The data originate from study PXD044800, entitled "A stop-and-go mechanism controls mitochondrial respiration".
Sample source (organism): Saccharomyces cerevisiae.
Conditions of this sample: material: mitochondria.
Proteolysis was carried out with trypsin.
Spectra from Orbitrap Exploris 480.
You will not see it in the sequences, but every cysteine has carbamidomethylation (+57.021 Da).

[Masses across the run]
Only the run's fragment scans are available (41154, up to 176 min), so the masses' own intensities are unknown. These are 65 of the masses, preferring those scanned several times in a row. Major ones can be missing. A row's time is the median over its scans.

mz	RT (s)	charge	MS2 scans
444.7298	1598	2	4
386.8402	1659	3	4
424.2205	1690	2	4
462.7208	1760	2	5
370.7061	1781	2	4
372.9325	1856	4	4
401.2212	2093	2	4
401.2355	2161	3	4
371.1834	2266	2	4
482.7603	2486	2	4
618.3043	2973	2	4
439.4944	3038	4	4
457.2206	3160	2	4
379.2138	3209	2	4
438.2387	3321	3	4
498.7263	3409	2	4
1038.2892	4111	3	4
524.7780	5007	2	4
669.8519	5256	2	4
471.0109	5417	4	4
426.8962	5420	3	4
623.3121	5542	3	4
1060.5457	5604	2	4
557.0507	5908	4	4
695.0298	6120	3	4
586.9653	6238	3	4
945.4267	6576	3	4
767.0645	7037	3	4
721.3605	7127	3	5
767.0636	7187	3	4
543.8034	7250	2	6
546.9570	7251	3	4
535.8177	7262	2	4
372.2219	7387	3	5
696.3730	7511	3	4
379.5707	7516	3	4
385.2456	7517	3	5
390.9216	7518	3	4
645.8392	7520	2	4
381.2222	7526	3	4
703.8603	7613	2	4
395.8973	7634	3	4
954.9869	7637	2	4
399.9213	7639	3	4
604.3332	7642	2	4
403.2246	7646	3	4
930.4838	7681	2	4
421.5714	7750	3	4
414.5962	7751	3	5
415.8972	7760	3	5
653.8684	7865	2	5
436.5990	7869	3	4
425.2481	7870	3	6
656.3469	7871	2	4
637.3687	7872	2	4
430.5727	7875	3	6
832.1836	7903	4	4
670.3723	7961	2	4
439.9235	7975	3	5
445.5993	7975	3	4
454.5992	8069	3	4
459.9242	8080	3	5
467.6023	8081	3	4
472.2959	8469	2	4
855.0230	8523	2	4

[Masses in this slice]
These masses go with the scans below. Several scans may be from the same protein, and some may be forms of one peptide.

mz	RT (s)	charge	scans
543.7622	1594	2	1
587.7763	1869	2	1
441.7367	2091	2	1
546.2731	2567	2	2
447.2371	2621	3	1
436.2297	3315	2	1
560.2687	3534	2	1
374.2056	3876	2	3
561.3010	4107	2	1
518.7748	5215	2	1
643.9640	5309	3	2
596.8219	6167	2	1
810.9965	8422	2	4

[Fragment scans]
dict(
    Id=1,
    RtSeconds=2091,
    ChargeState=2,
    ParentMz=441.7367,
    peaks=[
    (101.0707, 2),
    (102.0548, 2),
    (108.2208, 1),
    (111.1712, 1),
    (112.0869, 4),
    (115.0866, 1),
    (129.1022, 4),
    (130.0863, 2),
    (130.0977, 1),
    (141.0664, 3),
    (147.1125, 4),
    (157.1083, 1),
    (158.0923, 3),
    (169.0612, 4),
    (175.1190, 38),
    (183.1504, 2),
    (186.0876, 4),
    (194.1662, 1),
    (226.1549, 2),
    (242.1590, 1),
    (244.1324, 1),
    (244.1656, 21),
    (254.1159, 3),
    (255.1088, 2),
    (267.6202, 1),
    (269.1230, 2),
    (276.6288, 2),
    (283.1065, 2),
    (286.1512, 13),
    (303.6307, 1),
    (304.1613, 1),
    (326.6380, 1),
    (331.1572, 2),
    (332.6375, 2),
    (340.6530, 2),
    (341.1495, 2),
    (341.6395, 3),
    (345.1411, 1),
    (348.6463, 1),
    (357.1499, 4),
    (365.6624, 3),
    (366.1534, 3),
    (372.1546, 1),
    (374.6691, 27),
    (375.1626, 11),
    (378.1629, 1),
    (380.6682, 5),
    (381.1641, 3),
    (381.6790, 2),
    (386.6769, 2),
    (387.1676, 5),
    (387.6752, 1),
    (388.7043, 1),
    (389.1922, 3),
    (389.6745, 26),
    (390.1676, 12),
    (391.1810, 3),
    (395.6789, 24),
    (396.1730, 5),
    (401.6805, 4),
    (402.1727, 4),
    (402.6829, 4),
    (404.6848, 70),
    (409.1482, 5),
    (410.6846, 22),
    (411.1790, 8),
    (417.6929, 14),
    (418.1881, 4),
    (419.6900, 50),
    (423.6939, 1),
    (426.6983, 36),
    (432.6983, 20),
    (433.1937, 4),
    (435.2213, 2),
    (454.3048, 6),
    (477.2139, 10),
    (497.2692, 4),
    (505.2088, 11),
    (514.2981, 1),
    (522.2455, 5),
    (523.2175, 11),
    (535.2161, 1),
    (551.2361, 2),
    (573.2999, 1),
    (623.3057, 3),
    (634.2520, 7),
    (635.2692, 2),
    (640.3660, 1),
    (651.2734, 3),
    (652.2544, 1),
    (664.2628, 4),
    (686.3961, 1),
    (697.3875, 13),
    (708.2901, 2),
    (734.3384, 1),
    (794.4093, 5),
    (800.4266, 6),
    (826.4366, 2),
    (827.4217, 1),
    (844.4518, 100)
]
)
Peak identities:
  244.1656 y2
  697.3875 y7
  454.3048 y4
  794.4093 y8-NH3
  129.1022 y1-H2O
  169.0612 b2-NH3
  147.1125 y1
  186.0876 b2
  158.0923 a2
  102.0548 immonium E
  130.0863 y1-NH3
  226.1549 y2-H2O
  283.1065 b4-NH3
  640.3660 y6
Candidate: ANGGEPLPK (medium, 70%)

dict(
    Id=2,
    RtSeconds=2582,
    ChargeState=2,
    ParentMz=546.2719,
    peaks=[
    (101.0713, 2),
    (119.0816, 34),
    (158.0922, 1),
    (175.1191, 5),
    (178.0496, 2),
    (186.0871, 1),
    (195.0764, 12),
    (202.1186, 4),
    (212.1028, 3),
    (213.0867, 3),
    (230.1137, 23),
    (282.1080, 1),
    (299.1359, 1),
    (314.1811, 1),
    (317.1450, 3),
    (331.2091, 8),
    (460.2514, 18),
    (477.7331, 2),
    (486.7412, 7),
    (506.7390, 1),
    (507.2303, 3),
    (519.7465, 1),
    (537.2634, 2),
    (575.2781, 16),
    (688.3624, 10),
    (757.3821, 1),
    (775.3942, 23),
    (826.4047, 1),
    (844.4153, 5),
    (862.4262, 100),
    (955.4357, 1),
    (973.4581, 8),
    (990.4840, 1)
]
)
Peak identities:
  862.4262 y8
  775.3942 y7
  230.1137 b2
  460.2514 y4
  575.2781 y5
  688.3624 y6
  973.4581 y9-NH3
  331.2091 y3
  486.7412 y9-H2O++
  175.1191 y1
  844.4153 y8-H2O
  202.1186 a2
  212.1028 b2-H2O
  317.1450 b3
  213.0867 b2-NH3
  101.0713 immonium Q
  537.2634 parent-H2O++
  299.1359 b3-H2O
  158.0922 y1-NH3
  990.4840 y9
  314.1811 y3-NH3
  757.3821 y7-H2O
Candidate: TQSSLDEGVR (high, 99%)

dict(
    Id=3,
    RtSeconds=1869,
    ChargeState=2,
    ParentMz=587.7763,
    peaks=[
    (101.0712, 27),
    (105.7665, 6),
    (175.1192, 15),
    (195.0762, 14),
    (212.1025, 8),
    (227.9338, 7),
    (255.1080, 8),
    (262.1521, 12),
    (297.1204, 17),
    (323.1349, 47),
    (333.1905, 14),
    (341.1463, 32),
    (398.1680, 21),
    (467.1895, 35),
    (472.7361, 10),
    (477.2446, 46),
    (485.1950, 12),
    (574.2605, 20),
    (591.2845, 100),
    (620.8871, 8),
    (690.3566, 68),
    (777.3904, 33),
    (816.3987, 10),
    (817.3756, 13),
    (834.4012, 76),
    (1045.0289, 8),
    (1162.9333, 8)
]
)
Peak identities:
  591.2845 y6
  834.4012 y9
  690.3566 y7
  323.1349 b3-H2O
  477.2446 y5
  467.1895 b5-H2O
  777.3904 y8
  341.1463 b3
  101.0712 immonium Q
  398.1680 b4
  574.2605 y6-NH3
  175.1192 y1
  333.1905 y3
  195.0762 b2-H2O
  817.3756 y9-NH3
  485.1950 b5
  262.1521 y2
  816.3987 y9-H2O
  472.7361 y10-H2O++
Candidate: [Gln->pyro-Glu]-QTQGSVNGSASR (high, 99%)

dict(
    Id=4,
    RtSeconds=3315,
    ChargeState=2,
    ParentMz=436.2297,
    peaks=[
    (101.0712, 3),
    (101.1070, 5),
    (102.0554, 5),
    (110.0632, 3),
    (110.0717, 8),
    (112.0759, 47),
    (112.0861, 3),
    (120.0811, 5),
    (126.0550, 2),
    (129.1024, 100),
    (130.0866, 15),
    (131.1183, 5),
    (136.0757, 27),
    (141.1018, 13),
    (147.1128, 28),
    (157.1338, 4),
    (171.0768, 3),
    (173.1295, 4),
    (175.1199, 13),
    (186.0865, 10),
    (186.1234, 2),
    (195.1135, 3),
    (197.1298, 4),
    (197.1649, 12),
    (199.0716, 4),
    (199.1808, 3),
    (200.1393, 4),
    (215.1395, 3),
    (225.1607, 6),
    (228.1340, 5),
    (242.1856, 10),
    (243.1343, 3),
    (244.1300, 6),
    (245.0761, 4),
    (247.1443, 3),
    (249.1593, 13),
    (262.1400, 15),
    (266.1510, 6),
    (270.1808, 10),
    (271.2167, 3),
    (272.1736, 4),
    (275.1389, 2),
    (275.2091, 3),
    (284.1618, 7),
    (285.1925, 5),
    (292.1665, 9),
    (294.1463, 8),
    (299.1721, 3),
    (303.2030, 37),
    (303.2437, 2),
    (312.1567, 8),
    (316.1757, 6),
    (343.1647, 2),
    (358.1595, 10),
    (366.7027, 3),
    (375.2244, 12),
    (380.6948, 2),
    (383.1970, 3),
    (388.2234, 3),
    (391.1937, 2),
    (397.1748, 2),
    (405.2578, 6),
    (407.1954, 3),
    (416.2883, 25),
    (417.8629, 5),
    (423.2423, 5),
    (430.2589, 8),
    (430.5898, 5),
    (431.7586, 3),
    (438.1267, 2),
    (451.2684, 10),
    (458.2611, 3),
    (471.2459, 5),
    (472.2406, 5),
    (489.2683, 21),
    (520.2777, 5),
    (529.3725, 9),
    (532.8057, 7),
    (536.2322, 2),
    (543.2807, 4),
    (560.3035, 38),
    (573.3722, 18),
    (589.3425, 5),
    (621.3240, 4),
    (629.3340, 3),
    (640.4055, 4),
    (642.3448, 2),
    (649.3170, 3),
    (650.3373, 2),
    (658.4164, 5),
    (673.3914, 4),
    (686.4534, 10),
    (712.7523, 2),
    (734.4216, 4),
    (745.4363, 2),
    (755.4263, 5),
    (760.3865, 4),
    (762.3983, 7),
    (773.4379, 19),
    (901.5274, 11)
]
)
Peak identities:
  129.1024 y1-H2O
  560.3035 y5
  147.1128 y1
  489.2683 y4
  130.0866 y1-NH3
  262.1400 y2
  375.2244 y3
  294.1463 b3-H2O
  312.1567 b3
  284.1618 a3
  244.1300 y2-H2O
  101.1070 immonium K
  102.0554 immonium E
  472.2406 y4-NH3
  543.2807 y5-NH3
  673.3914 y6
  199.0716 b2
  171.0768 a2
  299.1721 internal IAN
  383.1970 b4
  343.1647 internal NLD
Candidate: [Glu->pyro-Glu]-ESIANLDK (medium, 70%)

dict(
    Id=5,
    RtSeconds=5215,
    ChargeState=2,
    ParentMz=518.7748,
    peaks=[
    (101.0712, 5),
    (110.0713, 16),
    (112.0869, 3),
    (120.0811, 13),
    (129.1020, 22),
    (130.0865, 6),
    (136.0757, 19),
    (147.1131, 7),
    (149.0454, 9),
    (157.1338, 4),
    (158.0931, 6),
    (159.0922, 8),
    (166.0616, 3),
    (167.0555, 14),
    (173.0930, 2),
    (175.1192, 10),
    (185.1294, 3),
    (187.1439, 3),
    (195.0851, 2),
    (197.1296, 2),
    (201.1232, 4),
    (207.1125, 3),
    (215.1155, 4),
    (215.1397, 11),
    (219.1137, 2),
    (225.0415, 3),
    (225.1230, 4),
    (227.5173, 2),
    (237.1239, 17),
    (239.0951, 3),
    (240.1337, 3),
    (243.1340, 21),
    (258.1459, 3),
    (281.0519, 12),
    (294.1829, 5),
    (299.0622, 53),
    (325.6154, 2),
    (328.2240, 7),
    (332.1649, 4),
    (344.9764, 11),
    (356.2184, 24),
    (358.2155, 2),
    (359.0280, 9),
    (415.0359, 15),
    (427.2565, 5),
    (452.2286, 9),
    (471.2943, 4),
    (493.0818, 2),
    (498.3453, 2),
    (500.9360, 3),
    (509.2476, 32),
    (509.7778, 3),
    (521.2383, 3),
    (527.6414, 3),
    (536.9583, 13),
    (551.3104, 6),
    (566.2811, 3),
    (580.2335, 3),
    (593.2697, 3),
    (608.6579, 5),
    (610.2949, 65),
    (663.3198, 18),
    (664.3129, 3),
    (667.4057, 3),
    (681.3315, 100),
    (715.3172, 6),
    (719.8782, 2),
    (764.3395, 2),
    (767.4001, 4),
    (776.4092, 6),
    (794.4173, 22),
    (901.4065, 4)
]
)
Peak identities:
  681.3315 y7
  610.2949 y6
  509.2476 y5
  356.2184 b3
  794.4173 y8
  243.1340 b2
  136.0757 immonium Y
  663.3198 y7-H2O
  215.1397 a2
  175.1192 y1
  452.2286 y4
  328.2240 a3
  158.0931 y1-NH3
  776.4092 y8-H2O
  427.2565 b4
  332.1649 y7-H2O++
  225.1230 b2-H2O
  157.1338 internal IA-CO
  215.1155 y2-NH3
  112.0869 immonium R-NH3
  593.2697 y6-NH3
  185.1294 internal IA
  173.0930 internal AT
Candidate: [Formyl]-TIIATGGYGR (fairly high, 85%)

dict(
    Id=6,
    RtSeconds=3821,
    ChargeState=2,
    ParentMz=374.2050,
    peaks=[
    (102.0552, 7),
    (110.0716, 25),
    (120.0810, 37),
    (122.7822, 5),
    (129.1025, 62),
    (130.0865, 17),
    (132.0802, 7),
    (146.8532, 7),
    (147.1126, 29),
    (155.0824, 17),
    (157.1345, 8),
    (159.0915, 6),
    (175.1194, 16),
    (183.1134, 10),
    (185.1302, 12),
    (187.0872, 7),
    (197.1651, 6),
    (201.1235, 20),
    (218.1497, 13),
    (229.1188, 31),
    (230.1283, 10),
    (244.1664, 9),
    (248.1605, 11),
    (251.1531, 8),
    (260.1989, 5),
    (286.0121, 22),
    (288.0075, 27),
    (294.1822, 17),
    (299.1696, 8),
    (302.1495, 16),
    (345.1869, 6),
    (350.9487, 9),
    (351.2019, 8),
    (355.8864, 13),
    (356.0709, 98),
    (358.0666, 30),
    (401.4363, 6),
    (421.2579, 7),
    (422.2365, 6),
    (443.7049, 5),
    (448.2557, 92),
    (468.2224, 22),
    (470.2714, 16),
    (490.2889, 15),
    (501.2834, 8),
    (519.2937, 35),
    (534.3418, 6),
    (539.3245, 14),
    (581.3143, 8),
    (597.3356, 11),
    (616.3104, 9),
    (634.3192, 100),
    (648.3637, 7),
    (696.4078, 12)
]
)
Peak identities:
  634.3192 y6
  448.2557 y4
  129.1025 y1-H2O
  120.0810 immonium F
  519.2937 y5
  229.1188 b2
  147.1126 y1
  201.1235 a2
  294.1822 y2
  130.0865 y1-NH3
  302.1495 internal PGF
  616.3104 y6-H2O
  351.2019 y3
Candidate: IDAPGFK (high, 99%)

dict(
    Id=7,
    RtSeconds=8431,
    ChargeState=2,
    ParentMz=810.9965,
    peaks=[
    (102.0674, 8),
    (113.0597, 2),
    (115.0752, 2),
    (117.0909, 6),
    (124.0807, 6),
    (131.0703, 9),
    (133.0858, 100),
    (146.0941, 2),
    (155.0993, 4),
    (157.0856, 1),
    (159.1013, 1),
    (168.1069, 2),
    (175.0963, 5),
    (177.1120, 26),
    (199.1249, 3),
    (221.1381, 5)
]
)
Peak identities: no ion series assigned
Candidate: unidentified

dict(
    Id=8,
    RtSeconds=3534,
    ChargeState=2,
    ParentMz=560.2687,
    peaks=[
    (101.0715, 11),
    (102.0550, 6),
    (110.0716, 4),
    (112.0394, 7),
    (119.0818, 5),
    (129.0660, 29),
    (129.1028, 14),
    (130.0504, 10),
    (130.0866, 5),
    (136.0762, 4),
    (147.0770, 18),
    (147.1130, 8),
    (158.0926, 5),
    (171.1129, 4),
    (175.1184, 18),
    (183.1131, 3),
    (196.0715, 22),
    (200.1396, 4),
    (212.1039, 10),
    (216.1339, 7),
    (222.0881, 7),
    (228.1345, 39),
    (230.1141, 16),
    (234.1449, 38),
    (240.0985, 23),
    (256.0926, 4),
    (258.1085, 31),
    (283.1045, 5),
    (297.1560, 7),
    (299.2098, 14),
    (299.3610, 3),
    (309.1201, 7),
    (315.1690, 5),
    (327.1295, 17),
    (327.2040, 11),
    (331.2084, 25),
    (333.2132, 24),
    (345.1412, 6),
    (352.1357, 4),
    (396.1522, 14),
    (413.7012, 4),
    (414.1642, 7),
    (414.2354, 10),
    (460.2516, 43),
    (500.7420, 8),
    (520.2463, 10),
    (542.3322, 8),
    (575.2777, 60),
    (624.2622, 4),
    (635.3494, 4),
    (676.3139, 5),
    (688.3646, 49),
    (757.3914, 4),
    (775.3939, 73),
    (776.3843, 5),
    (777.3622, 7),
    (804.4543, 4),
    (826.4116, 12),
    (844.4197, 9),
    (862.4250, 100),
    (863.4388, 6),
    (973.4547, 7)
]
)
Against scan 2, the neutral mass is about 27.99 Da heavier. The peaks in common include scan 2's y1, y3, y4, y5, y6, y7 and y8. Shifted by that mass: that scan's b2 to 258.1085, b3 to 345.1412.
Peak identities:
  862.4250 y8
  775.3939 y7
  575.2777 y5
  688.3646 y6
  460.2516 y4
  258.1085 b2
  331.2084 y3
  240.0985 b2-H2O
  175.1184 y1
  327.1295 b3-H2O
  230.1141 a2
  101.0715 immonium Q
  130.0504 b1
  844.4197 y8-H2O
  414.1642 b4-H2O
  973.4547 y9-NH3
  345.1412 b3
  102.0550 a1
  158.0926 y1-NH3
Candidate: [Formyl]-TQSSLDEGVR (fairly high, 85%)

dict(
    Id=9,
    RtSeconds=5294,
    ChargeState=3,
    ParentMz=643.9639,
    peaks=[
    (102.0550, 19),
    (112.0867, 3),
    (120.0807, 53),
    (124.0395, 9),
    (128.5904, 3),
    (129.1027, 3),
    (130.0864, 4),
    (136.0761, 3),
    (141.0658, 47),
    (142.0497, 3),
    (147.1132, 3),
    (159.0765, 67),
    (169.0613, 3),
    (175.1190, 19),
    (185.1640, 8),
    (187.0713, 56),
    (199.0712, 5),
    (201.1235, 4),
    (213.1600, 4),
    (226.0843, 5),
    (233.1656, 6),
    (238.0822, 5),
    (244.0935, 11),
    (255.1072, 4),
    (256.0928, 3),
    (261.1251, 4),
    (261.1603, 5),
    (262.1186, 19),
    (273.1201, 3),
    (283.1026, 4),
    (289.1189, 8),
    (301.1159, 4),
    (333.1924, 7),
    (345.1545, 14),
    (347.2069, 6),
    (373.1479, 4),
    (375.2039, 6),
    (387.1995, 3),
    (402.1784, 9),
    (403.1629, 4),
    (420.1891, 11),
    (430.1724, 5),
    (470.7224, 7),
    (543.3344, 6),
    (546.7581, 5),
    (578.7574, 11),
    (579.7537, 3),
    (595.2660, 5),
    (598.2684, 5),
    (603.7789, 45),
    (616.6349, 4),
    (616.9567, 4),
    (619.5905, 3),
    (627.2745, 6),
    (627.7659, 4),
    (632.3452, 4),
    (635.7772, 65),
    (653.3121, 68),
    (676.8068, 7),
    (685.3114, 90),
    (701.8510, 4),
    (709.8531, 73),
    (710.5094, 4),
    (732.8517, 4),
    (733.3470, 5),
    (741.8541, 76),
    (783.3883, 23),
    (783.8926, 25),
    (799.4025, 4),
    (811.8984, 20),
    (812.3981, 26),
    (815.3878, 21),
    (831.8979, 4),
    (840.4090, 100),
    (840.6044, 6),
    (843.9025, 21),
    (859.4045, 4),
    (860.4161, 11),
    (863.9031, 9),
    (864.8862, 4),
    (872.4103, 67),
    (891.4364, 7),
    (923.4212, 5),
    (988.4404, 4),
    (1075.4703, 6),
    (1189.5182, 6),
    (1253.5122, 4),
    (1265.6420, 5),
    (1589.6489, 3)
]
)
Peak identities:
  840.4090 y15-CH4SO++
  685.3114 y11++
  741.8541 y12++
  709.8531 y12-CH4SO++
  653.3121 y11-CH4SO++
  872.4103 y15++
  159.0765 a2
  635.7772 y10++
  187.0713 b2
  120.0807 immonium F
  603.7789 y10-CH4SO++
  812.3981 y14-CH4SO++ M+1
  783.8926 y13-CH4SO++ M+1
  783.3883 y13-CH4SO++
  815.3878 y13++
  843.9025 y14++
  811.8984 y14-CH4SO++
  102.0550 immonium E
  175.1190 y1
  262.1186 internal GGF
  578.7574 y9++
  244.0935 b3
  863.9031 y15-NH3++
  185.1640 internal LV-CO
  470.7224 y7++
  233.1656 internal FL-CO
  375.2039 internal GGFL
  261.1603 internal FL
  546.7581 y9-CH4SO++
  430.1724 b5-H2O
  598.2684 y4
  733.3470 y12-NH3++
  226.0843 b3-H2O
  1253.5122 y10-NH3
  301.1159 b4
  213.1600 internal LV
  732.8517 y12-H2O++
  283.1026 b4-H2O
  273.1201 a4
  387.1995 y3-CH4SO
  112.0867 immonium R-NH3
  169.0613 b2-H2O
Candidate: GEGGFLVNSEGERFM[Oxidation]ER (high, 99%)

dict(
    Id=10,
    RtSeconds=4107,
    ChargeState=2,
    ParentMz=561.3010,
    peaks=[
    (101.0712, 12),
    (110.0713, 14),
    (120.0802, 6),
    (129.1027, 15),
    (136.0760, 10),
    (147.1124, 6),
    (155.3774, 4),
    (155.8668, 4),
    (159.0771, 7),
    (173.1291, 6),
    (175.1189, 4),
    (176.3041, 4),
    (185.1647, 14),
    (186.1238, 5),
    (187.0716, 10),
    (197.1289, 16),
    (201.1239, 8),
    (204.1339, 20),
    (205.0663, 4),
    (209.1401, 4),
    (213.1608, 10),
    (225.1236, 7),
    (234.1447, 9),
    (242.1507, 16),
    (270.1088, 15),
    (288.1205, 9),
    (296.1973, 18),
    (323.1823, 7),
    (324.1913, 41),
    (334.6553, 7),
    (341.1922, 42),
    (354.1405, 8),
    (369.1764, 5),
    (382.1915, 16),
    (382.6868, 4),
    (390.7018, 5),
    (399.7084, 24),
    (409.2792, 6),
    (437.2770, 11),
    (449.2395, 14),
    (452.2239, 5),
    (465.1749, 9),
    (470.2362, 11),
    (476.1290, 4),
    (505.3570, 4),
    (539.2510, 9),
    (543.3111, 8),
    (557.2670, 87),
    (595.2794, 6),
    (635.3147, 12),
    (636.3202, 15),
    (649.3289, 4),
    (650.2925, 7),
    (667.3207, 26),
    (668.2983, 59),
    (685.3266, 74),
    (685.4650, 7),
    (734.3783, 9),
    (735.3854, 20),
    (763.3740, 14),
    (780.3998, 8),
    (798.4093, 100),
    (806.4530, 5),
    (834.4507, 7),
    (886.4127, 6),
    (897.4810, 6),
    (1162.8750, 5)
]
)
Peak identities:
  798.4093 y7
  557.2670 y5
  685.3266 y6
  668.2983 y6-NH3
  341.1922 y3
  324.1913 b3
  667.3207 y6-H2O
  399.7084 y7++
  204.1339 y2
  296.1973 a3
  242.1507 internal LQ
  197.1289 a2
  129.1027 y1-H2O
  110.0713 immonium H
  185.1647 internal LV-CO
  449.2395 y8++
  101.0712 immonium Q
  470.2362 y4
  437.2770 b4
  213.1608 internal LV
  539.2510 y5-H2O
  780.3998 y7-H2O
  354.1405 internal SEH
  334.6553 y6-NH3++
  225.1236 b2
  323.1823 y3-H2O
  147.1124 y1
  409.2792 a4
  897.4810 y8
  390.7018 y7-H2O++
  186.1238 y2-H2O
  452.2239 y4-H2O
Candidate: [Gln->pyro-Glu]-QLVLQSEHGK (high, 99%)

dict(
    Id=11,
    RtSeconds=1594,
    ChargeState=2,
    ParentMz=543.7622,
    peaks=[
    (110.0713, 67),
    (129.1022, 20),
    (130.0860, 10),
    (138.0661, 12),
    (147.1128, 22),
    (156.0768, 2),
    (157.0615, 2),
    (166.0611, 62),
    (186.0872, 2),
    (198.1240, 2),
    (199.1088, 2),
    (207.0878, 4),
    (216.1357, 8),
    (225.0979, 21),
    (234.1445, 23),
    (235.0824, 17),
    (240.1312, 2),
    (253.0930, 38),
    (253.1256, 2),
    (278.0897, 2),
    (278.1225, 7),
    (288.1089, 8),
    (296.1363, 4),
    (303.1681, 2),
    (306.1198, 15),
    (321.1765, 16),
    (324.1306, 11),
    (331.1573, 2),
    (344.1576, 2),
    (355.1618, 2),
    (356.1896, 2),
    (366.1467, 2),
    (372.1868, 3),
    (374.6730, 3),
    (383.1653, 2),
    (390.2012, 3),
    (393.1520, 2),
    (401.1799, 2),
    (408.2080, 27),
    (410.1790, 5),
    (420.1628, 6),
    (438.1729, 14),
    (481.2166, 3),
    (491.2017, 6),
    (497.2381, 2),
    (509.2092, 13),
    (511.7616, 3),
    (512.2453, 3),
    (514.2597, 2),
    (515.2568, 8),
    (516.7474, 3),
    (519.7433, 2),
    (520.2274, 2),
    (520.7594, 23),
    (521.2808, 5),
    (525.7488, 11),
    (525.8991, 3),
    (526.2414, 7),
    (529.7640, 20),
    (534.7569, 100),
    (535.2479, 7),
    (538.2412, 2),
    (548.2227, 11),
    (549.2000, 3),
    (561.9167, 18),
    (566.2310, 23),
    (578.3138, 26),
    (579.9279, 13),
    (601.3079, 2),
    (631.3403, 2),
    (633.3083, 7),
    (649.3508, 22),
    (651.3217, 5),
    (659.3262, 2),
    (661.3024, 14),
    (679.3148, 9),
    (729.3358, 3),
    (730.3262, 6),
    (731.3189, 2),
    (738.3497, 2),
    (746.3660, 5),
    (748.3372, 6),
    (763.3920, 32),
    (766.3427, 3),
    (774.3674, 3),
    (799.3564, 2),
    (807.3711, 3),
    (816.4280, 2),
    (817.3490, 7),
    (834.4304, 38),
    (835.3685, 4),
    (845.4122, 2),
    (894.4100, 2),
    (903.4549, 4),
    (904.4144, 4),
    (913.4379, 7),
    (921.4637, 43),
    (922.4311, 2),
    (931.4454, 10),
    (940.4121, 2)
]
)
Peak identities:
  534.7569 parent-H2O++
  110.0713 immonium H
  166.0611 b1
  921.4637 y10
  834.4304 y9
  253.0930 b2
  763.3920 y8
  408.2080 y4
  578.3138 y6
  234.1445 y2
  566.2310 b6
  649.3508 y7
  147.1128 y1
  225.0979 a2
  129.1022 y1-H2O
  235.0824 b2-H2O
  321.1765 y3
  306.1198 b3-H2O
  438.1729 b4
  661.3024 b7-H2O
  509.2092 b5
  138.0661 a1
  548.2227 b6-H2O
  324.1306 b3
  130.0860 y1-NH3
  679.3148 b7
  216.1357 y2-H2O
  535.2479 parent-NH3++
  420.1628 b4-H2O
  748.3372 b8-H2O
  491.2017 b5-H2O
  651.3217 a7
  746.3660 y8-NH3
  410.1790 a4
  903.4549 y10-H2O
  296.1363 a3
  835.3685 b9-H2O
  481.2166 a5
  766.3427 b8
  390.2012 y4-H2O
  549.2000 b6-NH3
  374.6730 b8-H2O++
  940.4121 b10
  816.4280 y9-H2O
  186.0872 internal AN
  331.1573 b7-H2O++
  631.3403 y7-H2O
  356.1896 internal NAGL
  738.3497 a8
  303.1681 y3-H2O
  344.1576 internal SANA
Candidate: [Formyl]-HSANAGLSSSK (fairly high, 85%)

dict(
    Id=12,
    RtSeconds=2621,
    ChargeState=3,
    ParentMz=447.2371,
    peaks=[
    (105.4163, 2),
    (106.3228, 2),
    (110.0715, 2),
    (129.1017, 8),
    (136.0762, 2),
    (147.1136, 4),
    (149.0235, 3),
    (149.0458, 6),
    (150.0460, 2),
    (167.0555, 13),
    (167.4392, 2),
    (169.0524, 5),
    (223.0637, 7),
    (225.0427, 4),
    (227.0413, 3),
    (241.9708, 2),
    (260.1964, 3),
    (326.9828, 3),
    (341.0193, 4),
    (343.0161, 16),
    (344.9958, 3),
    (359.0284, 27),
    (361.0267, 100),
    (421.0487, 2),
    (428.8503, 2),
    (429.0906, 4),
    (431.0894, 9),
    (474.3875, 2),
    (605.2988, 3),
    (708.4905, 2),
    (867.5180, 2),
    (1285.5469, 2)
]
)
Peak identities: no ion series assigned
Candidate: none found

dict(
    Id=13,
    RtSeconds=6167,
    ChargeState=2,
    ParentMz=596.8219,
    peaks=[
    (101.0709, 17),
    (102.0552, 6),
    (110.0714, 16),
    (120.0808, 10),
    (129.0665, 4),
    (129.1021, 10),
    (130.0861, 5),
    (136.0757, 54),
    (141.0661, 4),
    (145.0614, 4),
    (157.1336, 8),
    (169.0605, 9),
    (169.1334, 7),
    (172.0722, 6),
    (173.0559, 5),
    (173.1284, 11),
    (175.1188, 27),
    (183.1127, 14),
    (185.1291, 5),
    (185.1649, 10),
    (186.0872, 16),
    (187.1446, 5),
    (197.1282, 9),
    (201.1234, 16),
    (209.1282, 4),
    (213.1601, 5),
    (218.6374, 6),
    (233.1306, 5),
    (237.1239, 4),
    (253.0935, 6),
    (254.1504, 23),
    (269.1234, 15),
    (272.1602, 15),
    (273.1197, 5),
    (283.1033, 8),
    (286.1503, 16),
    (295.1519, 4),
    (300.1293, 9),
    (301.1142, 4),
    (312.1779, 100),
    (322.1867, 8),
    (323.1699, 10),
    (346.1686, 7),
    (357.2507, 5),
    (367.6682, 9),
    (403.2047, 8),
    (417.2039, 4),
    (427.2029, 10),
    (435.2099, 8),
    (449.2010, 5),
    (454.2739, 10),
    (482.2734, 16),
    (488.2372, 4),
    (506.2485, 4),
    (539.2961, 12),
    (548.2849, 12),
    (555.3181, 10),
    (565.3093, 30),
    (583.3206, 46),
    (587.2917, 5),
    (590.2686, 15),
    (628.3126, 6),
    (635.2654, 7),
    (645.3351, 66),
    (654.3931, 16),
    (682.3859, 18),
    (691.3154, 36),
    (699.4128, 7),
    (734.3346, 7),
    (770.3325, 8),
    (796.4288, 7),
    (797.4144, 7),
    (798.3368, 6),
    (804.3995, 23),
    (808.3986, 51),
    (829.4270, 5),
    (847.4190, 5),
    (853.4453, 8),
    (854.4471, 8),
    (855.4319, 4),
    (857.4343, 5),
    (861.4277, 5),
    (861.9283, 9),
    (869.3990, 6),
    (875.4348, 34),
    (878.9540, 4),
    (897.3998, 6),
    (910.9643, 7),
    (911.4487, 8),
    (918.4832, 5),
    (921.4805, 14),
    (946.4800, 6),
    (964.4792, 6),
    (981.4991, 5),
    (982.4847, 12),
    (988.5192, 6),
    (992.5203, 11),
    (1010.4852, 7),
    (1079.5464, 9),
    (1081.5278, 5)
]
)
Peak identities:
  645.3351 y5
  136.0757 immonium Y
  808.3986 y6
  175.1188 y1
  254.1504 b3-H2O
  201.1234 b2
  272.1602 b3
  921.4805 y7
  183.1127 b2-H2O
  548.2849 y4
  173.1284 a2
  992.5203 y8
  120.0808 immonium F
  323.1699 y5++
  1079.5464 y9
  322.1867 y2
  853.4453 b8-H2O
  628.3126 y5-NH3
  102.0552 immonium E
Candidate: LSAIYPPEFR (high, 99%)

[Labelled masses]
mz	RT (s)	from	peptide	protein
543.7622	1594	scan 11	[Formyl]-HSANAGLSSSK	YMR31
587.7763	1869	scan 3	[Gln->pyro-Glu]-QTQGSVNGSASR	SDH1
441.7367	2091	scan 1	ANGGEPLPK (uncertain)	JEN1, if the peptide is right
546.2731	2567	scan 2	TQSSLDEGVR	SDH1
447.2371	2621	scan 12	not assigned	-
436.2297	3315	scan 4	[Glu->pyro-Glu]-ESIANLDK (uncertain)	SDH1 (or a close relative), if the peptide is right
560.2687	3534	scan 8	[Formyl]-TQSSLDEGVR	SDH1
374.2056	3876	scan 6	IDAPGFK	AIM36
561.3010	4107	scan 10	[Gln->pyro-Glu]-QLVLQSEHGK	MSD1
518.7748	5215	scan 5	[Formyl]-TIIATGGYGR	SDH1
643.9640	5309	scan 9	GEGGFLVNSEGERFM[Oxidation]ER	SDH1
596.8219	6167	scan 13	LSAIYPPEFR	MSD1
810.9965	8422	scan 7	not assigned	-

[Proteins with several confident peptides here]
- Scans 2, 3, 5, 8 and 9: 4 peptides of Succinate dehydrogenase [ubiquinone] flavoprotein subunit, mitochondrial (SDH1, Q00711). These scans cover residues 29-40, 243-252, 304-320 and 521-530 of its 640 residues. Scan 4 may belong here too.
- Scans 10 and 13: 2 peptides of Aspartate--tRNA ligase, mitochondrial (MSD1, P15179). These scans cover residues 143-152 and 461-470 of its 658 residues.